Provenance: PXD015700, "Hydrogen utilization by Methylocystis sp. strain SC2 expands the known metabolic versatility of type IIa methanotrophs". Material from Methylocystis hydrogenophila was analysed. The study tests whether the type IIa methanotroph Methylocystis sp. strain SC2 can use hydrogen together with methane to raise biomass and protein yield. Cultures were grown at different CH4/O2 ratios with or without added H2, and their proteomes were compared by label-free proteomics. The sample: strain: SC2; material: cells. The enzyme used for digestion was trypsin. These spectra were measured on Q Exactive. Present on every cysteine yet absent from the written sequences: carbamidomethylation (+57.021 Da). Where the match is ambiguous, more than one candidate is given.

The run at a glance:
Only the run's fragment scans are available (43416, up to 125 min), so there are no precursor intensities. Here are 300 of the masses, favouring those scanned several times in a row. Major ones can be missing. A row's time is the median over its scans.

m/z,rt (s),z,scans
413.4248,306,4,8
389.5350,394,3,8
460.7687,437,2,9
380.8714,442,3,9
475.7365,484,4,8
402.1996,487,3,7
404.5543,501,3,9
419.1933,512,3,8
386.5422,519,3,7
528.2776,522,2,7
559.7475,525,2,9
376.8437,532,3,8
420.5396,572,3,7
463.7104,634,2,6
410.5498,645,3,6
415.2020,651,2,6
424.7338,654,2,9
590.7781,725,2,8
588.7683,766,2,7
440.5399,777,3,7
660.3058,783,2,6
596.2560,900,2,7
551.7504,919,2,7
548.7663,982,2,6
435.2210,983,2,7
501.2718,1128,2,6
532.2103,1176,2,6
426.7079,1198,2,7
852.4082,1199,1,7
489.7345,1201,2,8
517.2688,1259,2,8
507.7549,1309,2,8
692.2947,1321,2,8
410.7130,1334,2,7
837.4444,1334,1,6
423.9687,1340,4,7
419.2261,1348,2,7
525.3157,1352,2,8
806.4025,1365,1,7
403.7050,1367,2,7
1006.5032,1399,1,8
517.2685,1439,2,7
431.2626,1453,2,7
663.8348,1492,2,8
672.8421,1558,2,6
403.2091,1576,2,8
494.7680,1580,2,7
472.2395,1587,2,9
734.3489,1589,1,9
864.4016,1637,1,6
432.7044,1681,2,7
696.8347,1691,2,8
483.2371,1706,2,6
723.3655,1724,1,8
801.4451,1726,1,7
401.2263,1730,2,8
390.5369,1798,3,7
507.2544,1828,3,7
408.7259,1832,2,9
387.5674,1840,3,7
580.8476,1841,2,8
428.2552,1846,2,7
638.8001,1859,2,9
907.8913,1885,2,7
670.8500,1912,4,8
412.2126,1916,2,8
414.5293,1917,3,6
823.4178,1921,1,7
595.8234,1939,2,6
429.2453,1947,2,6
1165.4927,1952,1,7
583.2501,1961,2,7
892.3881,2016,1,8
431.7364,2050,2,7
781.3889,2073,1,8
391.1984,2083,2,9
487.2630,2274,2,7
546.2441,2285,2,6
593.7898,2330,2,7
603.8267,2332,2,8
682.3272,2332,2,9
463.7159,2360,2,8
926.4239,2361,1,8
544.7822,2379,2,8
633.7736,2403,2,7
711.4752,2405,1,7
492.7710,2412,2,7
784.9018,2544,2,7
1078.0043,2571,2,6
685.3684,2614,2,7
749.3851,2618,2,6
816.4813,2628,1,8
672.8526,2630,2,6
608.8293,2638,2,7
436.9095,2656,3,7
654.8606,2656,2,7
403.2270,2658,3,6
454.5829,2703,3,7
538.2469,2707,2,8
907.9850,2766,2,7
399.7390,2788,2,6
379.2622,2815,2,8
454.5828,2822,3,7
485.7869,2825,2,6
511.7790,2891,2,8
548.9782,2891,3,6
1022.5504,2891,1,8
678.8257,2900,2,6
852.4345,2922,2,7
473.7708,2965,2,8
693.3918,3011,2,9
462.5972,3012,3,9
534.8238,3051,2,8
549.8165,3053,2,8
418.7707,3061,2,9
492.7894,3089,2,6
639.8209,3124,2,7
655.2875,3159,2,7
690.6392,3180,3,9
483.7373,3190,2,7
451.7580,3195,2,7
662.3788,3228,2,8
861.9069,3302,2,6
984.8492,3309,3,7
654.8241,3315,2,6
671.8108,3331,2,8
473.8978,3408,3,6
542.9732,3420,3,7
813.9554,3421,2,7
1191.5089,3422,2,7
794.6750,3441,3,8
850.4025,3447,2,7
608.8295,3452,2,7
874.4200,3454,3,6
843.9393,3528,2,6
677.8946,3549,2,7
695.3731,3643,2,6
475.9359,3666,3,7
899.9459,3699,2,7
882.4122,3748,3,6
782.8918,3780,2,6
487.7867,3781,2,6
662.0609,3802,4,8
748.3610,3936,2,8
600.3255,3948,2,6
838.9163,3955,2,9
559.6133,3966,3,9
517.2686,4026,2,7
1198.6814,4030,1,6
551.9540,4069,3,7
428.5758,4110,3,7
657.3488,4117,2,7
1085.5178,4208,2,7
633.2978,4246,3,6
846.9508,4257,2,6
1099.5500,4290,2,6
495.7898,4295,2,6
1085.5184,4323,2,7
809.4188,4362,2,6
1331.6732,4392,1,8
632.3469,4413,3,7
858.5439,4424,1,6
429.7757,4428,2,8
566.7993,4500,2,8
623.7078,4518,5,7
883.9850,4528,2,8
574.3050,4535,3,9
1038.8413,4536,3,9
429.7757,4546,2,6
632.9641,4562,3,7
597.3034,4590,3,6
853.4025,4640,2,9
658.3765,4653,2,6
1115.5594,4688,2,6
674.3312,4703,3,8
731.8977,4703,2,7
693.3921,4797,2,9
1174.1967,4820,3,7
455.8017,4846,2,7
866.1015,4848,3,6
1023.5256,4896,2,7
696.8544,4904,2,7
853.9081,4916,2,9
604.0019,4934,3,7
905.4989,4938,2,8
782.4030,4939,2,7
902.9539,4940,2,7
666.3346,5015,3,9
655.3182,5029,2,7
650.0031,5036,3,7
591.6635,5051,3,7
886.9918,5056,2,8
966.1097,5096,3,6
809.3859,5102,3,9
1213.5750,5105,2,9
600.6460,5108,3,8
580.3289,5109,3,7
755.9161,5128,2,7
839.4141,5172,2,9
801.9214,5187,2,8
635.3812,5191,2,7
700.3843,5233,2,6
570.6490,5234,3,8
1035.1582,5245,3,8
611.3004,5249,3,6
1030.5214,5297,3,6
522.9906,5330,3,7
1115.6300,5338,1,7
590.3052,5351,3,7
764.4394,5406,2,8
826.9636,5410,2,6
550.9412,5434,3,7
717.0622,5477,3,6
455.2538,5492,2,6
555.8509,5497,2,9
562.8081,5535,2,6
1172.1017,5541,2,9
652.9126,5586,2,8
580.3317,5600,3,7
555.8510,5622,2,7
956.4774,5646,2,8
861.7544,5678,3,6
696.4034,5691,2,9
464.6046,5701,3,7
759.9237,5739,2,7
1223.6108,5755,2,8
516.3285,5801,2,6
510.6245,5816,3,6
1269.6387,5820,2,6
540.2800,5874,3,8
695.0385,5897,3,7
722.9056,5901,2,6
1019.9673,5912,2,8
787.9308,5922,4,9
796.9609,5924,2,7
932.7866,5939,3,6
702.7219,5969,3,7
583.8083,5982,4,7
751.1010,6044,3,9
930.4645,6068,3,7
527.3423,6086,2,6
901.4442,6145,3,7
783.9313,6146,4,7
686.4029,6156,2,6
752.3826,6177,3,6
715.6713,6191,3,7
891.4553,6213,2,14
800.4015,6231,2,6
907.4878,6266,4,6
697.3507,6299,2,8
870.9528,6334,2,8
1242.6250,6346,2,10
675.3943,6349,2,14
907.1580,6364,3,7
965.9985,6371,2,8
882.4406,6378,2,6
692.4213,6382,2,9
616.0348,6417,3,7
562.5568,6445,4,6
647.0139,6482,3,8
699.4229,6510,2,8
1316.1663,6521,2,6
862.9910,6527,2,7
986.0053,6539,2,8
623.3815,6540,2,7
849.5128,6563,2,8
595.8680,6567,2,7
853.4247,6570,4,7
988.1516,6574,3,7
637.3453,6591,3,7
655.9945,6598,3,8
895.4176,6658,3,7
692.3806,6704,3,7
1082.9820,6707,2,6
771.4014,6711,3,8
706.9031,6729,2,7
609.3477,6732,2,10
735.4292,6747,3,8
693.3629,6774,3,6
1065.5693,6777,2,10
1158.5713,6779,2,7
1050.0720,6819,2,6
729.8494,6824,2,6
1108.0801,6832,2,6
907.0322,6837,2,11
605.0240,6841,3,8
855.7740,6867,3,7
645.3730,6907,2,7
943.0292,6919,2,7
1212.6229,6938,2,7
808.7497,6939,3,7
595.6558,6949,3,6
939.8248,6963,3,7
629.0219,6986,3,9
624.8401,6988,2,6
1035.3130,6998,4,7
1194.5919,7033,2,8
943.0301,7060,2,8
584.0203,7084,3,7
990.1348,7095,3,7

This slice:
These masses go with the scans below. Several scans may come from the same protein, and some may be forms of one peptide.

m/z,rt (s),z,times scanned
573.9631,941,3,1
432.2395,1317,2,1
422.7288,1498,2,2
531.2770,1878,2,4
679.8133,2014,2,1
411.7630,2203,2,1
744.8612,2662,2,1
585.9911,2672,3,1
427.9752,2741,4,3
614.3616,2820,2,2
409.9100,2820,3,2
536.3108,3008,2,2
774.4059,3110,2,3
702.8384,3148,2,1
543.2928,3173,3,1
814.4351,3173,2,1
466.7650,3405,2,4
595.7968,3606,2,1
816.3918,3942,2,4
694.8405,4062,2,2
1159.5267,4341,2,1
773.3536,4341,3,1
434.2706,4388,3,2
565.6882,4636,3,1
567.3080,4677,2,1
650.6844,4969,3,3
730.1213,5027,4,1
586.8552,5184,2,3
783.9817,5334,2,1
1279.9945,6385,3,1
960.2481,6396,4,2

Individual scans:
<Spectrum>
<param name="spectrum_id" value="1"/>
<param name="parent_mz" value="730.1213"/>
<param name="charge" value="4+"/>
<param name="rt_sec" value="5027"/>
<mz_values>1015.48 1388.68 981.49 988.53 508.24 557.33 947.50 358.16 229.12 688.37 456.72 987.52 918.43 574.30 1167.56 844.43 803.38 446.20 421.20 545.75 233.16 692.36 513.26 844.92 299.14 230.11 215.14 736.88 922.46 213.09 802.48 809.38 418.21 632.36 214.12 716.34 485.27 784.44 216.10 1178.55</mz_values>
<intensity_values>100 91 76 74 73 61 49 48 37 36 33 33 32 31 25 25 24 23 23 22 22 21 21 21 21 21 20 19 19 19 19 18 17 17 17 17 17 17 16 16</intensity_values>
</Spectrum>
Annotated peaks: 557.33 y5, 688.37 y6 +M, 918.43 y8 +DD, 1015.48 y9 +P, 508.24 y9(2+), 1178.55 y10 +Y, 1388.68 y12 +PL, 981.49 y17(2+), 485.27 b5, 213.09 internal PD, 214.12 internal VN, 215.14 internal TI, 216.10 internal NT, 230.11 internal TQ, 299.14 internal PSN, 446.20 internal PSNF, 574.30 internal PSNFK
Sequences that fit:
- AVVNTIETQPSNFKPLYPDDMPLAEK (90%)

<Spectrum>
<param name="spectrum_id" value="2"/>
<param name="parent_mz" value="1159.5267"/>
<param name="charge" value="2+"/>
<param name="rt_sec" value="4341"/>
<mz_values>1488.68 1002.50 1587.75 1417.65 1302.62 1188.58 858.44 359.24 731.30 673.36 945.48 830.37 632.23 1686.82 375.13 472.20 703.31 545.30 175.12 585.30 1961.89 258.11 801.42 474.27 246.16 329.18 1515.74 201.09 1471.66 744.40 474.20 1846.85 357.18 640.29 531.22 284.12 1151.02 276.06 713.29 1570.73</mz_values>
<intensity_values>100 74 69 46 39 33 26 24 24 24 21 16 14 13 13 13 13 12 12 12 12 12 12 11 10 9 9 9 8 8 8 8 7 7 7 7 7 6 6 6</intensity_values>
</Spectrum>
Annotated peaks: 175.12 y1 +R, 246.16 y2 +A, 359.24 y3 +L, 474.27 y4 +D, 545.30 y5 +A, 673.36 y7 +GA, 744.40 y8 +A, 801.42 y9 +G, 858.44 y10 +G, 945.48 y11 +S, 1002.50 y12 +G, 1188.58 y13 +W, 1302.62 y14 +N, 1417.65 y15 +D, 1488.68 y16 +A, 1587.75 y17 +V, 1686.82 y18 +V, 1846.85 y19 +C, 1961.89 y20 +D, 201.09 b2 +AE, 258.11 b3 +G, 357.18 b4 +V, 472.20 b5 +D, 632.23 b6 +C, 731.30 b7 +V, 830.37 b8 +V, 1471.66 y16-NH3, 1570.73 y17-NH3, 713.29 b7-H2O, 329.18 a4, 703.31 a7, 1151.02 prec-NH3(2+), 276.06 internal DC, 375.13 internal VDC, 474.20 internal VDCV
Sequences that fit:
- AEGVDCVVADNWGSGGAGAADLAR (99%)

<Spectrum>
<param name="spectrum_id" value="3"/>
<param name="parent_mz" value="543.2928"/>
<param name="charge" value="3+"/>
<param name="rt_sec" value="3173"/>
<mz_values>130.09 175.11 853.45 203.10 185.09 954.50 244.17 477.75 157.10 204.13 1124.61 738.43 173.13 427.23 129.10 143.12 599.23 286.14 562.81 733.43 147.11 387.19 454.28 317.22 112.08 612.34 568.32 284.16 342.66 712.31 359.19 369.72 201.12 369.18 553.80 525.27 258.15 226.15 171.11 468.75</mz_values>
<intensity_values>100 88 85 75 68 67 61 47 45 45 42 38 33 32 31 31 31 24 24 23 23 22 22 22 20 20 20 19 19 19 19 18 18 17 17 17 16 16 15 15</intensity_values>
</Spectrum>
Annotated peaks: 147.11 y1 +K, 204.13 y2 +G, 317.22 y3 +I, 454.28 y4 +H, 568.32 y5 +N, 738.43 y7 +GL, 369.72 y7(2+), 853.45 y8 +D, 427.23 y8(2+), 954.50 y9 +T, 477.75 y9(2+), 1124.61 y11 +GL, 562.81 y11(2+), 612.34 y12(2+) +V, 203.10 b2 +TT, 129.10 y1-H2O, 130.09 y1-NH3, 468.75 y9-H2O(2+), 553.80 y11-H2O(2+), 185.09 b2-H2O, 286.14 b3-H2O, 387.19 b4-H2O, 175.11 a2, 143.12 internal GL-CO, 157.10 internal VG, 171.11 internal GL, 173.13 internal TV-CO, 201.12 internal TV, 258.15 internal TVG, 359.19 internal TTVG
Sequences that fit:
- TTTTVGLTDGLNHIGK (99%)

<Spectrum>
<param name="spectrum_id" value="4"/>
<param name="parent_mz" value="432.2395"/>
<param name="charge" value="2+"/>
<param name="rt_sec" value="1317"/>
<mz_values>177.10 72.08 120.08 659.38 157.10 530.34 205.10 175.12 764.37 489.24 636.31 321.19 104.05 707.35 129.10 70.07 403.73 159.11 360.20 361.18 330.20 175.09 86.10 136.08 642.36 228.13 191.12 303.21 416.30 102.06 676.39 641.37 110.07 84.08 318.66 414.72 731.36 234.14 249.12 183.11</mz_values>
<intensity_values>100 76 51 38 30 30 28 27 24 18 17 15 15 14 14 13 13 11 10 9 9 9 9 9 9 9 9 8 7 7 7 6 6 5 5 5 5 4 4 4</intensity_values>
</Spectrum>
Annotated peaks: 175.12 y1 +R, 303.21 y2 +K, 416.30 y3 +L, 530.34 y4 +N, 659.38 y5 +E, 330.20 y5(2+), 403.73 y6(2+) +F, 205.10 b2 +GF, 641.37 y5-H2O, 642.36 y5-NH3, 321.19 y5-H2O(2+), 177.10 a2, 84.08 imm K-NH3, 86.10 imm L/I, 102.06 imm E, 120.08 imm F
Sequences that fit:
- GFENLKR (98%)
Probable second peptide in the scan: VGAFEQGR/2 at m/z 432.22, with 157.10 b2, 228.13 b3, 360.20 y3, 489.24 y4, 636.31 y5, 707.35 y6, 764.37 y7

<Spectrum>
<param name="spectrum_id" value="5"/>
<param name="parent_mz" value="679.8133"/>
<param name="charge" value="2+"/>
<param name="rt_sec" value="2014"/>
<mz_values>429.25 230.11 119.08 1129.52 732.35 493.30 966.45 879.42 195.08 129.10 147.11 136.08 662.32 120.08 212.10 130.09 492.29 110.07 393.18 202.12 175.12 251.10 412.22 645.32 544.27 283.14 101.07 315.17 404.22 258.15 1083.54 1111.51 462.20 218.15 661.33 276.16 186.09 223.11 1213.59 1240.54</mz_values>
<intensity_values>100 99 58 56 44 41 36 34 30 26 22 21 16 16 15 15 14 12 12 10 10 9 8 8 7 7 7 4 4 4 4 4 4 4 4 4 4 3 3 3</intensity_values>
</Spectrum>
Annotated peaks: 147.11 y1 +K, 218.15 y2 +A, 429.25 y4 +PN, 544.27 y5 +D, 645.32 y6 +T, 732.35 y7 +S, 879.42 y8 +F, 966.45 y9 +S, 1129.52 y10 +Y, 230.11 b2 +TQ, 393.18 b3 +Y, 129.10 y1-H2O, 130.09 y1-NH3, 315.17 y3-NH3, 412.22 y4-NH3, 1111.51 y10-H2O, 1240.54 y11-NH3, 212.10 b2-H2O, 462.20 b4-H2O, 202.12 a2, 186.09 internal NA, 223.11 internal YS-CO, 251.10 internal YS, 283.14 internal PNA, 101.07 imm Q, 120.08 imm F, 136.08 imm Y
Sequences that fit:
- TQYSFSTDPNAK (99%)

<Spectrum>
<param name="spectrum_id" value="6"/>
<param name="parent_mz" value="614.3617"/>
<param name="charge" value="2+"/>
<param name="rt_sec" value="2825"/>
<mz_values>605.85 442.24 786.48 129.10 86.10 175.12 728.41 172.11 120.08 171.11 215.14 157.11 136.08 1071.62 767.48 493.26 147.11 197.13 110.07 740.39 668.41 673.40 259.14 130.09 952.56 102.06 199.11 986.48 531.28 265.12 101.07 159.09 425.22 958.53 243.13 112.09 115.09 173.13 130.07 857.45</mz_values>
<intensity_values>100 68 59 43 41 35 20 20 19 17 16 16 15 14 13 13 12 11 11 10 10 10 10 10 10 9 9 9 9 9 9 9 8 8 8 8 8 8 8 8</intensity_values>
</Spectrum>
Annotated peaks: 175.12 y1 +R, 673.40 y6, 786.48 y7 +I, 958.53 y9 +GD, 1071.62 y10 +L, 442.24 b4, 767.48 b7 +IVI, 952.56 b9 +GQ, 157.11 y1-H2O, 259.14 y2-NH3, 425.22 b4-NH3, 605.85 prec-NH3(2+), 171.11 internal LG, 86.10 imm L/I, 101.07 imm Q, 112.09 imm R-NH3
Sequences that fit:
- RLGDIVIGQTR (99%)

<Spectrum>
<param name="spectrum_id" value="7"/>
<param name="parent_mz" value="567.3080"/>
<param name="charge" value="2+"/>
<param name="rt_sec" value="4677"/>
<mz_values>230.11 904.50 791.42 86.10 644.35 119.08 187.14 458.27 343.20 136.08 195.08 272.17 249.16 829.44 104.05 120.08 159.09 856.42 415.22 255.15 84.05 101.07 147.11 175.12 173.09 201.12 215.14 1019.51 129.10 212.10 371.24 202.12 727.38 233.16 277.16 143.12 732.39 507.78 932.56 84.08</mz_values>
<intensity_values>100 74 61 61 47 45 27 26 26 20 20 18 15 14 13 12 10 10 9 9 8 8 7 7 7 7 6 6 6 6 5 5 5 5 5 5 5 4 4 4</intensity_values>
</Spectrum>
Annotated peaks: 175.12 y1 +R, 272.17 y2 +P, 371.24 y3 +V, 458.27 y4 +S, 644.35 y5 +W, 791.42 y6 +F, 904.50 y7 +L, 230.11 b2 +TQ, 343.20 b3 +L, 255.15 y2-NH3, 507.78 y8-H2O(2+), 212.10 b2-H2O, 202.12 a2, 84.05 imm Q-NH3, 86.10 imm L/I, 101.07 imm Q, 120.08 imm F, 159.09 imm W
Sequences that fit:
- TQLFWSVPR (99%)

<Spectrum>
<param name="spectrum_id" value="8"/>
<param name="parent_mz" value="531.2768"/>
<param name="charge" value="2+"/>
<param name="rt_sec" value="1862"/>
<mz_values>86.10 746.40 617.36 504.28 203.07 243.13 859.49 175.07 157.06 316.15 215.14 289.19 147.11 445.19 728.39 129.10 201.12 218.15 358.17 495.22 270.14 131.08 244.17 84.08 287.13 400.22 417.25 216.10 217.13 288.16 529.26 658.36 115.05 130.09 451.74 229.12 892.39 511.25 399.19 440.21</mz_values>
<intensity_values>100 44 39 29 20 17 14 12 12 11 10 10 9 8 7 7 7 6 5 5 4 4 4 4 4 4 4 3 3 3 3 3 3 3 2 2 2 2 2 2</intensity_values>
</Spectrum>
Annotated peaks: 147.11 y1 +K, 218.15 y2 +A, 289.19 y3 +A, 417.25 y4 +Q, 504.28 y5 +S, 617.36 y6 +I, 746.40 y7 +E, 859.49 y8 +I, 203.07 b2 +SD, 316.15 b3 +I, 445.19 b4 +E, 129.10 y1-H2O, 130.09 y1-NH3, 201.12 y2-NH3, 400.22 y4-NH3, 728.39 y7-H2O, 175.07 a2, 288.16 a3, 215.14 internal IE-CO, 216.10 internal SQ, 229.12 internal DI, 243.13 internal IE, 287.13 internal SQA, 84.08 imm K-NH3, 86.10 imm L/I
Sequences that fit:
- SDIEISQAAK (99%)

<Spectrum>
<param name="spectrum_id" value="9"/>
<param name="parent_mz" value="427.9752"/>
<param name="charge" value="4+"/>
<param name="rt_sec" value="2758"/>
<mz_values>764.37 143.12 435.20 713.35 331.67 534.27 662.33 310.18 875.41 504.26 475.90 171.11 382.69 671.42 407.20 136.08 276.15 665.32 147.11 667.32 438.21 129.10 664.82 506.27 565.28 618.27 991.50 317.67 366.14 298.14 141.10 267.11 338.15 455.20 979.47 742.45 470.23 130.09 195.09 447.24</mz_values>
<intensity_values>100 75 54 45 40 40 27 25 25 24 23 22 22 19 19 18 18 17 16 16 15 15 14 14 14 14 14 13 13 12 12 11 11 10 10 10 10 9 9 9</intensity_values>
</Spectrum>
Annotated peaks: 147.11 y1 +K, 310.18 y2 +Y, 447.24 y3 +H, 504.26 y4 +G, 667.32 y5 +Y, 764.37 y6 +P, 382.69 y6(2+), 991.50 y8 +VQ, 664.82 y11(2+) +AEH, 713.35 y12(2+) +P, 475.90 y12(3+), 171.11 b2 +LG, 129.10 y1-H2O, 130.09 y1-NH3, 875.41 y7-NH3, 438.21 y7-NH3(2+), 143.12 a2, 195.09 internal GH, 267.11 internal EH, 298.14 internal PAE, 338.15 internal AEH, 435.20 internal PAEH, 455.20 internal PYGH, 534.27 internal PAEHV, 618.27 internal PYGHY, 662.33 internal PAEHVQ, 136.08 imm Y, 665.32 y11(2+) iso1
Sequences that fit:
- LGIPAEHVQPYGHYK (99%)

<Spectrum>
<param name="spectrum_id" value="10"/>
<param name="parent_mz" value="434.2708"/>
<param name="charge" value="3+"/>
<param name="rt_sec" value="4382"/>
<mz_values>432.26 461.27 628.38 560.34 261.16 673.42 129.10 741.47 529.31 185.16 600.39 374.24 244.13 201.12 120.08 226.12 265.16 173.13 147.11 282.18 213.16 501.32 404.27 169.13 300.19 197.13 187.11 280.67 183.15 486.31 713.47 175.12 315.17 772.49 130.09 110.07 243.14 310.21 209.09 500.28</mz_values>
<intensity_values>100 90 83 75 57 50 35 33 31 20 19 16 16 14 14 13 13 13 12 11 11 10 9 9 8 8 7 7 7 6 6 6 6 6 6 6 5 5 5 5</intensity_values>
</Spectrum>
Annotated peaks: 147.11 y1 +K, 261.16 y2 +N, 374.24 y3 +I, 461.27 y4 +S, 560.34 y5 +V, 280.67 y5(2+), 673.42 y6 +L, 772.49 y7 +V, 432.26 b4, 529.31 b5 +P, 265.16 b5(2+), 628.38 b6 +V, 741.47 b7 +L, 129.10 y1-H2O, 130.09 y1-NH3, 243.14 y2-H2O, 244.13 y2-NH3, 404.27 a4, 501.32 a5, 600.39 a6, 713.47 a7, 169.13 internal VP-CO, 173.13 internal SI-CO, 185.16 internal VL-CO, 187.11 internal VS, 197.13 internal VP, 201.12 internal SI, 213.16 internal VL, 282.18 internal LVS-H2O, 300.19 internal LVS, 310.21 internal PVL, 315.17 internal SIN, 120.08 imm F
Sequences that fit:
- KFGVPVLVSINK (85%)
- KFGVPVLVTVNK (10%)

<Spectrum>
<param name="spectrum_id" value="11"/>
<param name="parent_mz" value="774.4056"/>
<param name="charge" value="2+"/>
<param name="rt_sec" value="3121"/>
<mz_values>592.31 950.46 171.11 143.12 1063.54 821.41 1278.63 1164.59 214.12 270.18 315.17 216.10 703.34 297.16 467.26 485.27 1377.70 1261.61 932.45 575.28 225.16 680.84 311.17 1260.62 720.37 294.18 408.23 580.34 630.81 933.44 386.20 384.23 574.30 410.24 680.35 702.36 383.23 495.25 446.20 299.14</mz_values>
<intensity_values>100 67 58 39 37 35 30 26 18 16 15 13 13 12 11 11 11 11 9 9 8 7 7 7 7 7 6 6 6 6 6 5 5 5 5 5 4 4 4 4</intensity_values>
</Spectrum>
Annotated peaks: 294.18 y2 +FK, 408.23 y3 +N, 495.25 y4 +S, 592.31 y5 +P, 720.37 y6 +Q, 821.41 y7 +T, 950.46 y8 +E, 1063.54 y9 +I, 1164.59 y10 +T, 1278.63 y11 +N, 1377.70 y12 +V, 171.11 b2 +AV, 270.18 b3 +V, 384.23 b4 +N, 485.27 b5 +T, 574.30 y5-H2O, 575.28 y5-NH3, 702.36 y6-H2O, 703.34 y6-NH3, 932.45 y8-H2O, 933.44 y8-NH3, 1260.62 y11-H2O, 1261.61 y11-NH3, 630.81 y11-H2O(2+), 680.35 y12-H2O(2+), 680.84 y12-NH3(2+), 467.26 b5-H2O, 580.34 b6-H2O, 143.12 a2, 214.12 internal VN, 216.10 internal NT, 297.16 internal VNT-H2O, 299.14 internal PSN, 315.17 internal VNT, 446.20 internal PSNF
Sequences that fit:
- AVVNTIETQPSNFK (99%)

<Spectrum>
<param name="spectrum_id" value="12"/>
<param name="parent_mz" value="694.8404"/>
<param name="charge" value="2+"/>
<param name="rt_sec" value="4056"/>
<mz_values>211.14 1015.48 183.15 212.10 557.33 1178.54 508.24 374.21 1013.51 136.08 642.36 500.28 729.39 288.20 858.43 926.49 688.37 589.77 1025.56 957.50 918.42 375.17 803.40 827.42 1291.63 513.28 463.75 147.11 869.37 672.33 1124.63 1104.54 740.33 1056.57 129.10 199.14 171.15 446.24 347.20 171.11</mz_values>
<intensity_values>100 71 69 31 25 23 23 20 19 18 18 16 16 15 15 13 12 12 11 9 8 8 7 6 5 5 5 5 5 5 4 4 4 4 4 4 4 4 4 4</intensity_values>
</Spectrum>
Relative to scan 1, this peptide measures about 1528.79 Da lighter. Recurring here: scan 1's y5, y6, y8, y9, y9(2+) and y10.
Annotated peaks: 147.11 y1 +K, 557.33 y5, 688.37 y6 +M, 803.40 y7 +D, 918.42 y8 +D, 1015.48 y9 +P, 508.24 y9(2+), 1178.54 y10 +Y, 589.77 y10(2+), 1291.63 y11 +L, 211.14 b2 +PL, 374.21 b3 +Y, 129.10 y1-H2O, 183.15 a2, 136.08 imm Y
Sequences that fit:
- PLYPDDMPLAEK (99%)

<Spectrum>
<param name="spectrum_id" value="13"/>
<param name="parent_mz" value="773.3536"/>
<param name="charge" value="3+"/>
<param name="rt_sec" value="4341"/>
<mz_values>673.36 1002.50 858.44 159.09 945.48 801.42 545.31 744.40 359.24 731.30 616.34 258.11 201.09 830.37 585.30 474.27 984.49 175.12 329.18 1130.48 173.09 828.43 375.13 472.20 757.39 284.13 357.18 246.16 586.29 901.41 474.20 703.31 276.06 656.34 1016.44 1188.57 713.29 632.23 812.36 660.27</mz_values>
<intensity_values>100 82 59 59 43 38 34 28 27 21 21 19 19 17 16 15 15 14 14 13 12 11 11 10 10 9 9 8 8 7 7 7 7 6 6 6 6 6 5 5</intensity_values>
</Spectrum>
The same neutral mass as scan 2, at another charge and at about the same time. Recurring here: that scan's y5, y7, y8, y9, y10, y11, y12 and y13.
Annotated peaks: 175.12 y1 +R, 246.16 y2 +A, 359.24 y3 +L, 474.27 y4 +D, 545.31 y5 +A, 616.34 y6 +A, 673.36 y7 +G, 744.40 y8 +A, 801.42 y9 +G, 858.44 y10 +G, 945.48 y11 +S, 1002.50 y12 +G, 1188.57 y13 +W, 201.09 b2 +AE, 258.11 b3 +G, 357.18 b4 +V, 472.20 b5 +D, 632.23 b6 +C, 731.30 b7 +V, 830.37 b8 +V, 901.41 b9 +A, 1016.44 b10 +D, 1130.48 b11 +N, 656.34 y7-NH3, 984.49 y12-H2O, 713.29 b7-H2O, 812.36 b8-H2O, 173.09 a2, 329.18 a4, 703.31 a7, 276.06 internal DC, 375.13 internal VDC, 474.20 internal VDCV, 159.09 imm W
Sequences that fit:
- AEGVDCVVADNWGSGGAGAADLAR (99%)

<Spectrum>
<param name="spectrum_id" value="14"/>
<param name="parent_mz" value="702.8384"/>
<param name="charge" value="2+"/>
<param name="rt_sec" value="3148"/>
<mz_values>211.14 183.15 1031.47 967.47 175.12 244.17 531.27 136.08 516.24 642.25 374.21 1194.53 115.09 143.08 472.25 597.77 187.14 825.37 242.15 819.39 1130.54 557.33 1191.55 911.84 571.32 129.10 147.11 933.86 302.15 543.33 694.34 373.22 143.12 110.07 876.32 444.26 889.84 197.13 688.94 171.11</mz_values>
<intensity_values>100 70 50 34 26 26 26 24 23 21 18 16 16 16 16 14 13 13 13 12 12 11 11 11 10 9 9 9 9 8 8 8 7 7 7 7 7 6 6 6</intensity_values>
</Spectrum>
Against scan 12, this peptide measures about 16.00 Da heavier. Recurring here: scan 12's b2, b3, y1 and y5. Shifted by that mass, divided by the ion's charge: that scan's y7 to 819.39, y9 to 1031.47, y9(2+) to 516.24, y10 to 1194.53, y10(2+) to 597.77.
Annotated peaks: 147.11 y1 +K, 557.33 y5, 819.39 y7 +DM(+15.99), 1031.47 y9 +PD, 516.24 y9(2+), 1194.53 y10 +Y, 597.77 y10(2+), 211.14 b2 +PL, 374.21 b3 +Y, 129.10 y1-H2O, 967.47 y9-CH4SO, 1130.54 y10-CH4SO, 183.15 a2, 136.08 imm Y
Sequences that fit:
- PLYPDDM(+15.99)PLAEK (80%)

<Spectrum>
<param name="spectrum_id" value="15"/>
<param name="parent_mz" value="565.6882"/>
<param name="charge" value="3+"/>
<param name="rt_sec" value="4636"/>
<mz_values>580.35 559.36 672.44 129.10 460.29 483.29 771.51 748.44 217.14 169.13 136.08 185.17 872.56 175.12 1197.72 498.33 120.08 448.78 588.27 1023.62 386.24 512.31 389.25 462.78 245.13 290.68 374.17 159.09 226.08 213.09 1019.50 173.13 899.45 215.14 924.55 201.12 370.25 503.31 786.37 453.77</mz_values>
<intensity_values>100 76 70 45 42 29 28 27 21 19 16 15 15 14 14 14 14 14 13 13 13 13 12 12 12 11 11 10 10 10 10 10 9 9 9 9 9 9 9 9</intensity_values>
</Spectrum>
Annotated peaks: 175.12 y1 +R, 389.25 y3 +TI, 460.29 y4 +A, 559.36 y5 +V, 672.44 y6 +I, 771.51 y7 +V, 872.56 y8 +T, 1197.72 y11 +PDI, 370.25 b4, 924.55 b9, 462.78 b9(2+), 1023.62 b10 +V, 512.31 b10(2+), 120.08 b3-H2O(2+), 453.77 b9-H2O(2+), 503.31 b10-H2O(2+), 173.13 internal TV-CO, 201.12 internal TV, 213.09 internal PD, 215.14 internal IT
Sequences that fit:
- KAGLKPDITVIVATIR (99%)

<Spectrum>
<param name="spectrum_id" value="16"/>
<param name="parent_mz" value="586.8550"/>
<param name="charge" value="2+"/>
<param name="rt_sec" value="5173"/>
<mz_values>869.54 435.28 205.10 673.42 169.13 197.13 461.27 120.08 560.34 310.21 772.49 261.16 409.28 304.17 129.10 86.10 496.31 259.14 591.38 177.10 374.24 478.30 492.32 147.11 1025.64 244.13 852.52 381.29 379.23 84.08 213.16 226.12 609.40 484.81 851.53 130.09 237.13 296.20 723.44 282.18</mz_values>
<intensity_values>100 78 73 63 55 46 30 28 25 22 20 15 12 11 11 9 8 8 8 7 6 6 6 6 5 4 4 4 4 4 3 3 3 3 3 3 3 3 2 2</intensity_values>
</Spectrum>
Compared with scan 10, the neutral mass is about 128.10 Da lighter. Shared peaks include that scan's y1, y2, y3, y4, y5, y6 and y7. Shifted by that mass: scan 10's b4 to 304.17 (b3 here).
Annotated peaks: 147.11 y1 +K, 261.16 y2 +N, 374.24 y3 +I, 461.27 y4 +S, 560.34 y5 +V, 673.42 y6 +L, 772.49 y7 +V, 869.54 y8 +P, 435.28 y8(2+), 484.81 y9(2+) +V, 1025.64 y10 +G, 205.10 b2 +FG, 304.17 b3 +V, 129.10 y1-H2O, 130.09 y1-NH3, 244.13 y2-NH3, 851.53 y8-H2O, 852.52 y8-NH3, 177.10 a2, 169.13 internal VP-CO, 197.13 internal VP, 213.16 internal VL, 296.20 internal VPV, 310.21 internal PVL, 409.28 internal VPVL, 496.31 internal PVLVS, 609.40 internal PVLVSI, 84.08 imm K-NH3, 86.10 imm L/I, 120.08 imm F
Sequences that fit:
- FGVPVLVSINK (95%)

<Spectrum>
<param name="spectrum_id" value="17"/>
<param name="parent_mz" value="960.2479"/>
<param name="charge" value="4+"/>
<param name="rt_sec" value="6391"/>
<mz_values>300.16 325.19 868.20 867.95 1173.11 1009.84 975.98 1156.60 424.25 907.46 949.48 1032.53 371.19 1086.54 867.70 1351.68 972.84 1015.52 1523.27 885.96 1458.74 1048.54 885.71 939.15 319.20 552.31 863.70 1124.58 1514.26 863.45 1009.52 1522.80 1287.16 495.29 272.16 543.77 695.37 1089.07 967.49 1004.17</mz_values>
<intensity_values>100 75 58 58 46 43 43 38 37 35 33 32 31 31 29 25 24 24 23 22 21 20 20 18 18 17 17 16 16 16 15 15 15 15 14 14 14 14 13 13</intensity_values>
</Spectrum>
Annotated peaks: 319.20 y3 +ATK, 949.48 y9, 1086.54 y10 +H, 543.77 y10(2+), 907.46 y18(2+), 975.98 y19(2+) +H, 1032.53 y20(2+) +I, 1089.07 y21(2+) +I, 1124.58 y22(2+) +A, 1173.11 y23(2+) +P, 1287.16 y25(2+) +NN, 1351.68 y26(2+) +E, 939.15 y27(3+) +L, 1458.74 y28(2+) +T, 972.84 y28(3+), 1015.52 y29(3+) +Q, 1048.54 y30(3+) +V, 1156.60 y33(3+) +PNL, 300.16 b3 +DAI, 371.19 b4 +A, 695.37 b7 +PNL, 1514.26 y29-NH3(2+), 272.16 a3, 325.19 internal PNL, 424.25 internal PNLV, 552.31 internal PNLVQ
Sequences that fit:
- DAIAPNLVQTLENNPAIIHGGPFANIAHGCNSVIATK (90%)

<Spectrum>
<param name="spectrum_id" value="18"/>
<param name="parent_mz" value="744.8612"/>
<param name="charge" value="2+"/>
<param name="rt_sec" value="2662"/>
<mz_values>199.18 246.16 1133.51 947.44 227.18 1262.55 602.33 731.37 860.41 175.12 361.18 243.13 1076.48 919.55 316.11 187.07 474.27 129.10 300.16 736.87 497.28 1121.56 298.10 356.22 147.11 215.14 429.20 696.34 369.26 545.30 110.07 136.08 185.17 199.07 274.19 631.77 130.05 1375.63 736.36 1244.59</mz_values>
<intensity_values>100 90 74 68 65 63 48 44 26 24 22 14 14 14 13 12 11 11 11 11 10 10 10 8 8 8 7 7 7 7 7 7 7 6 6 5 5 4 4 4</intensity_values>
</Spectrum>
Annotated peaks: 175.12 y1 +R, 246.16 y2 +A, 361.18 y3 +D, 474.27 y4 +I, 545.30 y5 +A, 602.33 y6 +G, 731.37 y7 +E, 860.41 y8 +E, 947.44 y9 +S, 1076.48 y10 +E, 1133.51 y11 +G, 1262.55 y12 +E, 631.77 y12(2+), 1375.63 y13 +L, 227.18 b2 +LL, 356.22 b3 +E, 199.18 a2, 187.07 internal EG, 215.14 internal LE-CO, 243.13 internal LE, 298.10 internal EGE-H2O, 300.16 internal LEG, 316.11 internal EGE, 429.20 internal LEGE
Sequences that fit:
- LLEGESEEGAIDAR (99%)

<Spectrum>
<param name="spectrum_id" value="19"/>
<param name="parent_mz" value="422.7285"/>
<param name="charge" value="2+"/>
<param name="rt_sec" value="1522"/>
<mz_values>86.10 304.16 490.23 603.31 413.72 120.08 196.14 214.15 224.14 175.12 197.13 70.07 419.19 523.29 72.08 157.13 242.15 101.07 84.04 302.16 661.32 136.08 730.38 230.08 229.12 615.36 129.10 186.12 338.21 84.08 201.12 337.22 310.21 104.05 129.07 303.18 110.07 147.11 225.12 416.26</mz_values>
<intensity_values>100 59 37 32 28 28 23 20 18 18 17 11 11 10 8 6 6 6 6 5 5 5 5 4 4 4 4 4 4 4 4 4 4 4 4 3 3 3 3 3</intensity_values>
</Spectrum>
Annotated peaks: 175.12 y1 +R, 304.16 y2 +E, 419.19 y3 +D, 490.23 y4 +A, 603.31 y5 +I, 302.16 y5(2+), 242.15 b2 +QL, 224.14 b2-H2O, 225.12 b2-NH3, 337.22 b3-H2O, 338.21 b3-NH3, 523.29 b5-H2O, 101.07 a1, 214.15 a2, 413.72 prec-H2O(2+), 84.04 imm E-H2O, 86.10 imm L/I
Sequences that fit:
- QLIADER (65%)
- QLLADER (35%)

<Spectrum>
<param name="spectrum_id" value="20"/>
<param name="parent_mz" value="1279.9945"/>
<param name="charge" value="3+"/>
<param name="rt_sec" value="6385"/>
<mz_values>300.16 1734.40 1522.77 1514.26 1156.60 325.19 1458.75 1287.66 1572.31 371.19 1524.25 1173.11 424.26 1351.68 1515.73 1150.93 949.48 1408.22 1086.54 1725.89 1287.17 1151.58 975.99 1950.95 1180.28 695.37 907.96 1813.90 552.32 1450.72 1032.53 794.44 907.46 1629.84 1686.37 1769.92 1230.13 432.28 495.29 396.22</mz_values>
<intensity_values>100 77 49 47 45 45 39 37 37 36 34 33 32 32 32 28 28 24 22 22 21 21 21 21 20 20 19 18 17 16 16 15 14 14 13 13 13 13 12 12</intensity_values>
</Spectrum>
The same neutral mass as scan 17, at another charge and at about the same time. The peaks in common include scan 17's y10, y18(2+), y19(2+), y20(2+), y23(2+), y25(2+), y26(2+) and y28(2+).
Annotated peaks: 432.28 y4, 949.48 y9, 1086.54 y10 +H, 1813.90 y18, 907.46 y18(2+), 1950.95 y19 +H, 975.99 y19(2+), 1032.53 y20(2+) +I, 1173.11 y23(2+) +PAI, 1230.13 y24(2+) +N, 1287.17 y25(2+) +N, 1351.68 y26(2+) +E, 1408.22 y27(2+) +L, 1458.75 y28(2+) +T, 1522.77 y29(2+) +Q, 1572.31 y30(2+) +V, 1734.40 y33(2+) +PNL, 1769.92 y34(2+) +A, 1180.28 y34(3+), 300.16 b3 +DAI, 371.19 b4 +A, 695.37 b7 +PNL, 794.44 b8 +V, 1514.26 y29-NH3(2+), 1725.89 y33-NH3(2+), 325.19 internal PNL, 396.22 internal IAPN, 424.26 internal PNLV, 552.32 internal PNLVQ, 907.96 y18(2+) iso1, 1287.66 y25(2+) iso1
Sequences that fit:
- DAIAPNLVQTLENNPAIIHGGPFANIAHGCNSVIATK (90%)

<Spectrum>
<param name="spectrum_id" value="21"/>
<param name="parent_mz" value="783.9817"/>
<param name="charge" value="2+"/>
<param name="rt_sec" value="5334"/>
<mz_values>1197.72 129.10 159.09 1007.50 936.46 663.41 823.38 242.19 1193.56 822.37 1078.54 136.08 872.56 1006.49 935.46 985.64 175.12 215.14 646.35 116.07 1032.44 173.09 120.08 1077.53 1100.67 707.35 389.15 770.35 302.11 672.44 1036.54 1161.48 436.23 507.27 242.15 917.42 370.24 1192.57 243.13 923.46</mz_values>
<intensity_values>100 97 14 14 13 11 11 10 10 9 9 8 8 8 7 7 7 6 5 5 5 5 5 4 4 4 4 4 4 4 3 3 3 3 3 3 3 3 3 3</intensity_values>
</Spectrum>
Against scan 15, this peptide measures about 128.09 Da lighter. The peaks in common include scan 15's y1, y6, y8 and y11. Shifted by that mass: that scan's b4 to 242.15 (b3 here).
Annotated peaks: 175.12 y1 +R, 672.44 y6, 872.56 y8 +TV, 985.64 y9 +I, 1100.67 y10 +D, 1197.72 y11 +P, 663.41 y12(2+) +K, 242.15 b3 +AGL, 370.24 b4 +K
Sequences that fit:
- AGLKPDITVIVATIR (99%)

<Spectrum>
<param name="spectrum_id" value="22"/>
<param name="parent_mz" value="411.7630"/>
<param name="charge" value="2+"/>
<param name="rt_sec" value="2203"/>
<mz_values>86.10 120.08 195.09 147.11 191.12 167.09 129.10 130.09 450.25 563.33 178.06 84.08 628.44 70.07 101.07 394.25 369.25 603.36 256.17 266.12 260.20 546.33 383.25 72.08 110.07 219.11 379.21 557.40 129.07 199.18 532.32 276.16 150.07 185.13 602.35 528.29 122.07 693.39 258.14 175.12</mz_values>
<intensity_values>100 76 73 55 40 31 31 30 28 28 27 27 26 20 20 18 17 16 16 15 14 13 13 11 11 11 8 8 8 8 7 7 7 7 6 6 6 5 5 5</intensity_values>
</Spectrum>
Annotated peaks: 147.11 y1 +K, 260.20 y2 +I, 557.40 y5 +LAL, 628.44 y6 +A, 383.25 y7(2+) +H, 195.09 b2 +GH, 266.12 b3 +A, 379.21 b4 +L, 450.25 b5 +A, 563.33 b6 +L, 129.10 y1-H2O, 130.09 y1-NH3, 167.09 a2, 185.13 internal AL, 256.17 internal ALA, 369.25 internal ALAL, 84.08 imm K-NH3, 86.10 imm L/I, 110.07 imm H
Sequences that fit:
- GHALALIK (99%)

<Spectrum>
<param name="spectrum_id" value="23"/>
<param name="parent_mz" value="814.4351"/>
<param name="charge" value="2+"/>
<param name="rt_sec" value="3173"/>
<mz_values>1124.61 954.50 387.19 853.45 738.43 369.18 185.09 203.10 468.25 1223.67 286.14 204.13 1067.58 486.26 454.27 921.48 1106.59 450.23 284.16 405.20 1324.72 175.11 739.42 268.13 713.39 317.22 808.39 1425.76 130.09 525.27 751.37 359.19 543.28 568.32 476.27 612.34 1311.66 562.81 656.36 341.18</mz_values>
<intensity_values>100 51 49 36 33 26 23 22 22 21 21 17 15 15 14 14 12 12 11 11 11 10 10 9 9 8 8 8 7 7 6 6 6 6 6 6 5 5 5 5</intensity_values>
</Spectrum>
Same neutral mass as scan 3, in a different charge state and at about the same time. Recurring here: that scan's y4, y5, y7, y8, y9, y11, y11(2+) and y12(2+).
Annotated peaks: 204.13 y2 +GK, 317.22 y3 +I, 454.27 y4 +H, 568.32 y5 +N, 738.43 y7 +GL, 853.45 y8 +D, 954.50 y9 +T, 1067.58 y10 +L, 1124.61 y11 +G, 562.81 y11(2+), 1223.67 y12 +V, 612.34 y12(2+), 1324.72 y13 +T, 1425.76 y14 +T, 713.39 y14(2+), 203.10 b2 +TT, 405.20 b4 +TT, 1311.66 b13, 130.09 y1-NH3, 1106.59 y11-H2O, 185.09 b2-H2O, 286.14 b3-H2O, 387.19 b4-H2O, 486.26 b5-H2O, 543.28 b6-H2O, 656.36 b7-H2O, 175.11 a2, 359.19 internal TTVG
Sequences that fit:
- TTTTVGLTDGLNHIGK (99%)

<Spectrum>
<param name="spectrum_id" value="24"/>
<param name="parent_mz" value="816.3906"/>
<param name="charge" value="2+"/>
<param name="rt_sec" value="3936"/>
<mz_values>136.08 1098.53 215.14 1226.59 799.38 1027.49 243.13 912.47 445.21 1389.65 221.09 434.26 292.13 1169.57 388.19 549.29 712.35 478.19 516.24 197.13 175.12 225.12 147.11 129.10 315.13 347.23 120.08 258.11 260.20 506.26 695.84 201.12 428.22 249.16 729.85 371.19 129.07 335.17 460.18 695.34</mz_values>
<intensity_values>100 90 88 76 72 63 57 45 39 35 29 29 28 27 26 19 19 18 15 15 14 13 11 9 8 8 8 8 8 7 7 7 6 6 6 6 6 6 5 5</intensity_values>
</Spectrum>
Annotated peaks: 147.11 y1 +K, 260.20 y2 +I, 347.23 y3 +S, 434.26 y4 +S, 549.29 y5 +D, 712.35 y6 +Y, 799.38 y7 +S, 912.47 y8 +I, 1027.49 y9 +D, 1098.53 y10 +A, 1169.57 y11 +A, 1226.59 y12 +G, 1389.65 y13 +Y, 695.34 y13(2+), 243.13 b2 +EL, 129.10 y1-H2O, 225.12 b2-H2O, 388.19 b3-H2O, 445.21 b4-H2O, 516.24 b5-H2O, 215.14 a2, 129.07 internal GA, 201.12 internal IS, 221.09 internal YG, 258.11 internal AAD, 292.13 internal YGA, 315.13 internal GAAD, 371.19 internal AADI, 136.08 imm Y, 695.84 y13(2+) iso1
Sequences that fit:
- ELYGAADISYDSSIK (99%)

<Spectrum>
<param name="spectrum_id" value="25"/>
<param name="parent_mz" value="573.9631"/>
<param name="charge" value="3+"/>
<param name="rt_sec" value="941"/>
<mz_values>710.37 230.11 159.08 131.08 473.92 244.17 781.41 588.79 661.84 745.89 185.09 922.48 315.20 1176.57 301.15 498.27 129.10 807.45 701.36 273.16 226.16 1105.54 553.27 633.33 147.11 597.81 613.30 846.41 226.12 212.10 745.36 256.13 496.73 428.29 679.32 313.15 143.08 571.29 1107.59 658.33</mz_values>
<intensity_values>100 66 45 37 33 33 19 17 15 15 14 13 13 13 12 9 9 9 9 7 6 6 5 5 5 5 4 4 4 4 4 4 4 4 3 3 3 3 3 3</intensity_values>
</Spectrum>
Annotated peaks: 147.11 y1 +K, 244.17 y2 +P, 315.20 y3 +A, 428.29 y4 +L, 807.45 y7 +NQH, 922.48 y8 +D, 1107.59 y10 +GK, 597.81 y11(2+) +S, 633.33 y12(2+) +A, 661.84 y13(2+) +G, 710.37 y14(2+) +P, 745.89 y15(2+) +A, 781.41 y16(2+) +A, 159.08 b2 +SA, 230.11 b3 +A, 301.15 b4 +A, 613.30 b8, 129.10 y1-H2O, 226.16 y2-H2O, 701.36 y14-H2O(2+), 212.10 b3-H2O, 131.08 a2, 273.16 a4, 143.08 internal AA, 226.12 internal APG, 313.15 internal PGAS, 498.27 internal PGASGK
Sequences that fit:
- SAAAPGASGKDNQHLAPK (99%)

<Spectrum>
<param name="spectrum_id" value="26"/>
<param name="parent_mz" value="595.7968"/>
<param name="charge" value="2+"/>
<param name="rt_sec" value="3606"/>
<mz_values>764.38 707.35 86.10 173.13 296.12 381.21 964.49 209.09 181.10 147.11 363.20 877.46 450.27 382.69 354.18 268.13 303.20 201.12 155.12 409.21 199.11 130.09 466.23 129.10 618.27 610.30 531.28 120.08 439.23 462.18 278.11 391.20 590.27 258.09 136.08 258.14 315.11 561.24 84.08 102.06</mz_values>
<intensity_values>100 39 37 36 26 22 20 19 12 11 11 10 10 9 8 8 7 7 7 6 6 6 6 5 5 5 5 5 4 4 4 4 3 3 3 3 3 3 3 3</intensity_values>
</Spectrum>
Annotated peaks: 147.11 y1 +K, 303.20 y3 +GV, 450.27 y4 +F, 610.30 y5 +C, 707.35 y6 +P, 354.18 y6(2+), 764.38 y7 +G, 382.69 y7(2+), 877.46 y8 +L, 439.23 y8(2+), 964.49 y9 +S, 531.28 y10(2+) +P, 129.10 y1-H2O, 130.09 y1-NH3, 209.09 b2-H2O, 296.12 b3-H2O, 409.21 b4-H2O, 466.23 b5-H2O, 102.06 a1, 199.11 a2, 173.13 internal SL-CO, 201.12 internal SL, 258.09 internal PC, 258.14 internal SLG, 315.11 internal GPC, 462.18 internal GPCF, 561.24 internal PCFGV, 84.08 imm K-NH3, 86.10 imm L/I, 120.08 imm F
Sequences that fit:
- EPSLGPCFGVK (99%)

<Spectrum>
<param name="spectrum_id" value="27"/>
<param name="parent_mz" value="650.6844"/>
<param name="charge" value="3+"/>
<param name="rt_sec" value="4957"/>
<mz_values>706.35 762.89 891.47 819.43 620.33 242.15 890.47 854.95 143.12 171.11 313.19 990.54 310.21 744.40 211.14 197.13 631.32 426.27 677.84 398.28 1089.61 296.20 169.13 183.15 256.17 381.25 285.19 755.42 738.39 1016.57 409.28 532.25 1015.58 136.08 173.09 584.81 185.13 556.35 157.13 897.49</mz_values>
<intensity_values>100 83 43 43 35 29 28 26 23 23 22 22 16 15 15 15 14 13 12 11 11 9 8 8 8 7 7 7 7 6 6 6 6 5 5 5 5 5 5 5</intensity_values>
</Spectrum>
Annotated peaks: no ion series assigned
Sequences that fit: no confident match
Several fragments fit a peptide of similar m/z: LPVVFIVENNR/2 at m/z 650.37, with 211.14 b2, 310.21 b3, 409.28 b4, 532.25 y4, 556.35 b5, 631.32 y5, 744.40 y6, 891.47 y7, 990.54 y8, 1089.61 y9

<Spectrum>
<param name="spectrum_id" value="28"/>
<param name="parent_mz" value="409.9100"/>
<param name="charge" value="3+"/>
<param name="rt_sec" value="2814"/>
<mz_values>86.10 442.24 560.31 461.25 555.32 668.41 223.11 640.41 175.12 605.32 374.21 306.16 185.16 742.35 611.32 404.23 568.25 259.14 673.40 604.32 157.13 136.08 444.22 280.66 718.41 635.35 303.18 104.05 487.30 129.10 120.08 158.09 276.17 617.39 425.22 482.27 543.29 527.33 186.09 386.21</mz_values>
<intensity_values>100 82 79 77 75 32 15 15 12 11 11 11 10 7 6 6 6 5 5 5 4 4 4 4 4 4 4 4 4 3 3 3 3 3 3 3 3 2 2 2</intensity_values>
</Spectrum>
Annotated peaks: 175.12 y1 +R, 276.17 y2 +T, 404.23 y3 +Q, 461.25 y4 +G, 560.31 y5 +V, 280.66 y5(2+), 673.40 y6 +I, 442.24 b4, 555.32 b5 +I, 668.41 b6 +I, 158.09 y1-NH3, 259.14 y2-NH3, 386.21 y3-H2O, 444.22 y4-NH3, 543.29 y5-NH3, 425.22 b4-NH3, 527.33 a5, 640.41 a6, 186.09 internal GQ, 86.10 imm L/I
Sequences that fit:
- RLGDIIVGQTR (75%)

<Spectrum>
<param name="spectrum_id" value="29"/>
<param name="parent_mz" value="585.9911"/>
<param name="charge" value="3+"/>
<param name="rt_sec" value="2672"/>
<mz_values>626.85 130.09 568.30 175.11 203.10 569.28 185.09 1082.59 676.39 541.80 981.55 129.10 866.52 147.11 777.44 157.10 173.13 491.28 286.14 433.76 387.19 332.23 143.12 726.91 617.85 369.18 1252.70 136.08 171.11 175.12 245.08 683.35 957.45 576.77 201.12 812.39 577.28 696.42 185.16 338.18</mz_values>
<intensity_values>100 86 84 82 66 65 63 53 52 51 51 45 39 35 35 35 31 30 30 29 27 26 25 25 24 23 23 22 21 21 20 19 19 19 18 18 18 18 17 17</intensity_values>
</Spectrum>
Against scan 3, the neutral mass is about 128.09 Da heavier. Shared peaks include scan 3's b2 and y1. Shifted by that mass, divided by the ion's charge: scan 3's y2 to 332.23 (y3 here), y5 to 696.42 (y6 here), y7 to 866.52 (y8 here), y7(2+) to 433.76 (y8(2+) here), y8 to 981.55 (y9 here).
Annotated peaks: 147.11 y1 +K, 332.23 y3 +GK, 696.42 y6 +NHI, 866.52 y8 +GL, 433.76 y8(2+), 981.55 y9 +D, 491.28 y9(2+), 1082.59 y10 +T, 541.80 y10(2+), 1252.70 y12 +GL, 626.85 y12(2+), 676.39 y13(2+) +V, 726.91 y14(2+) +T, 777.44 y15(2+) +T, 203.10 b2 +TT, 129.10 y1-H2O, 130.09 y1-NH3, 617.85 y12-H2O(2+), 185.09 b2-H2O, 286.14 b3-H2O, 387.19 b4-H2O, 175.11 a2, 143.12 internal GL-CO, 157.10 internal VG, 171.11 internal GL, 173.13 internal TV-CO, 201.12 internal TV
Sequences that fit:
- TTTTVGLTDGLNHIGKK (99%)

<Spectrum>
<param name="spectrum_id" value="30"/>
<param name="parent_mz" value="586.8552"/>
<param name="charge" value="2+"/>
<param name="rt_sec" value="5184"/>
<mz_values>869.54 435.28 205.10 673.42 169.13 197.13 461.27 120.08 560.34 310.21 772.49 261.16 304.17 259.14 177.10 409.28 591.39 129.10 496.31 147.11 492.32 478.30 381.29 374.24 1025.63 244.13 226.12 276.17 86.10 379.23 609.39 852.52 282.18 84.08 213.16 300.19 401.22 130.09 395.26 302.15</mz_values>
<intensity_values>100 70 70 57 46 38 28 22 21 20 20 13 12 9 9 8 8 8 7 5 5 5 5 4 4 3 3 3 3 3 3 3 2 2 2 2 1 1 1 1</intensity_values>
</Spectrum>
Same precursor as scan 16 and at about the same time. Shared peaks include that scan's y3, y4, y5, y6, y7, y8, y8(2+) and y10.
Annotated peaks: 147.11 y1 +K, 261.16 y2 +N, 374.24 y3 +I, 461.27 y4 +S, 560.34 y5 +V, 673.42 y6 +L, 772.49 y7 +V, 869.54 y8 +P, 435.28 y8(2+), 1025.63 y10 +GV, 205.10 b2 +FG, 304.17 b3 +V, 401.22 b4 +P, 129.10 y1-H2O, 130.09 y1-NH3, 244.13 y2-NH3, 852.52 y8-NH3, 177.10 a2, 276.17 a3, 169.13 internal VP-CO, 197.13 internal VP, 213.16 internal VL, 282.18 internal LVS-H2O, 300.19 internal LVS, 310.21 internal PVL, 409.28 internal VPVL, 496.31 internal PVLVS, 609.39 internal PVLVSI, 84.08 imm K-NH3, 86.10 imm L/I, 120.08 imm F
Sequences that fit:
- FGVPVLVSINK (95%)
- FGVPVLVTVNK (5%)

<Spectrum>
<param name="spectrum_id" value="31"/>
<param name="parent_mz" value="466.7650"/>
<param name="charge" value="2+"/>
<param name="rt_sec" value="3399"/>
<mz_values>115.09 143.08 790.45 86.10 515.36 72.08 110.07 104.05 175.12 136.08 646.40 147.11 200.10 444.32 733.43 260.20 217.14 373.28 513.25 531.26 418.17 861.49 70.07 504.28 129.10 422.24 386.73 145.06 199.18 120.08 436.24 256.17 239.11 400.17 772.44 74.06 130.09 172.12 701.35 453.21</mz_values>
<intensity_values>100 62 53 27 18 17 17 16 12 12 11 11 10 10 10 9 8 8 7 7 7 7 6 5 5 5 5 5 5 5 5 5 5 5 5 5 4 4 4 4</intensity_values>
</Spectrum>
Annotated peaks: 147.11 y1 +K, 260.20 y2 +L, 373.28 y3 +L, 444.32 y4 +A, 515.36 y5 +A, 646.40 y6 +M, 733.43 y7 +S, 790.45 y8 +G, 861.49 y9 +A, 143.08 b2 +AA, 200.10 b3 +G, 418.17 b5 +SM, 129.10 y1-H2O, 130.09 y1-NH3, 772.44 y8-H2O, 386.73 y8-H2O(2+), 422.24 y9-H2O(2+), 400.17 b5-H2O, 115.09 a2, 145.06 internal GS, 256.17 internal AAL, 86.10 imm L/I, 104.05 imm M
Sequences that fit:
- AAGSMAALLK (99%)

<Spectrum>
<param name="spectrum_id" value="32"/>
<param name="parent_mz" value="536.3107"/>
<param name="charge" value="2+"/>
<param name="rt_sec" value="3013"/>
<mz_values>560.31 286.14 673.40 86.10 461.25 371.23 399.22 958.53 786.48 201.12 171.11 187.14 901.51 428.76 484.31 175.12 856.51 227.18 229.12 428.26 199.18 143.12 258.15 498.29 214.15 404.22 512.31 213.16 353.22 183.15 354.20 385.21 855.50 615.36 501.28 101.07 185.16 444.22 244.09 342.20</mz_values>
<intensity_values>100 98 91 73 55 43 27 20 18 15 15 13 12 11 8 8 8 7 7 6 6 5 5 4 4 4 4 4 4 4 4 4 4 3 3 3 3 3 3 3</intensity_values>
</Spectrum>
Compared with scan 6, the neutral mass is about 156.10 Da lighter. The peaks in common include scan 6's y1, y6, y7 and y9. Shifted by that mass: scan 6's b4 to 286.14 (b3 here).
Annotated peaks: 175.12 y1 +R, 404.22 y3 +QT, 461.25 y4 +G, 673.40 y6 +VI, 786.48 y7 +I, 901.51 y8 +D, 958.53 y9 +G, 171.11 b2 +LG, 286.14 b3 +D, 399.22 b4 +I, 498.29 b5 +V, 444.22 y4-NH3, 143.12 a2, 258.15 a3, 371.23 a4, 185.16 internal IV-CO, 201.12 internal DI-CO, 213.16 internal IV, 229.12 internal DI, 385.21 internal GDIV, 86.10 imm L/I, 101.07 imm Q
Sequences that fit:
- LGDIVIGQTR (99%)

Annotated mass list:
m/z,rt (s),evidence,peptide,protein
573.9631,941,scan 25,SAAAPGASGKDNQHLAPK,fhs
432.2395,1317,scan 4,GFENLKR,fhs
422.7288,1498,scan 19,QLIADER (I or L uncertain),Histidine phosphotransferase (A0A3G8M0Y5)
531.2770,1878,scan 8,SDIEISQAAK,fhs
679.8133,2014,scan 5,TQYSFSTDPNAK,a variant or close relative of fhs
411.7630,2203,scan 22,GHALALIK,Histidine phosphotransferase (A0A3G8M0Y5)
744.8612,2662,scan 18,LLEGESEEGAIDAR,Histidine phosphotransferase (A0A3G8M0Y5)
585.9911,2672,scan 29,TTTTVGLTDGLNHIGKK,fhs
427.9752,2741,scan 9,LGIPAEHVQPYGHYK,fhs
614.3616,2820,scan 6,RLGDIVIGQTR,fhs
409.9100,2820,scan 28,RLGDIIVGQTR (uncertain),-
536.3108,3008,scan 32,LGDIVIGQTR,fhs
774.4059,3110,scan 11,AVVNTIETQPSNFK,fhs
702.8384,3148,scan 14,PLYPDDM(+15.99)PLAEK (uncertain),"fhs, if the peptide is right"
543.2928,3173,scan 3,TTTTVGLTDGLNHIGK,fhs
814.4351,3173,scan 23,TTTTVGLTDGLNHIGK,fhs
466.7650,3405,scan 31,AAGSMAALLK,fhs
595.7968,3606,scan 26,EPSLGPCFGVK,fhs
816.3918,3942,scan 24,ELYGAADISYDSSIK,fhs
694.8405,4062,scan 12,PLYPDDMPLAEK,fhs
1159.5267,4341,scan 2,AEGVDCVVADNWGSGGAGAADLAR,a variant or close relative of fhs
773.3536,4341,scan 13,AEGVDCVVADNWGSGGAGAADLAR,a variant or close relative of fhs
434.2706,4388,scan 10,KFGVPVLVSINK,fhs
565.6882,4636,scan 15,KAGLKPDITVIVATIR,fhs
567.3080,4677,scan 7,TQLFWSVPR,Histidine phosphotransferase (A0A3G8M0Y5)
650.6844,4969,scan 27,unlabelled,-
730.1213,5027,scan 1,AVVNTIETQPSNFKPLYPDDMPLAEK,fhs
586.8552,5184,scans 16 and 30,FGVPVLVSINK,fhs
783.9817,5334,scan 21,AGLKPDITVIVATIR,fhs
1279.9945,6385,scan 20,DAIAPNLVQTLENNPAIIHGGPFANIAHGCNSVIATK,fhs
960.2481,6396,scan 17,DAIAPNLVQTLENNPAIIHGGPFANIAHGCNSVIATK,fhs

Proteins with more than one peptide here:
- Scans 1, 2, 3, 4, 5, 6, 8, 9, 10, 11, 12, 13, 15, 16, 17, 20, 21, 23, 24, 25, 26, 29, 30, 31 and 32: 21 peptides of Formate--tetrahydrofolate ligase (fhs, A0A3G8M752, Methylocystis rosea) or of its close relatives. Scan 14 may belong here too.
- Scans 7, 18, 19 and 22: 4 peptides of Histidine phosphotransferase (EHO51_01795, A0A3G8M0Y5, Methylocystis rosea). These scans cover residues 47-54, 92-107 and 166-179 of its 228 residues.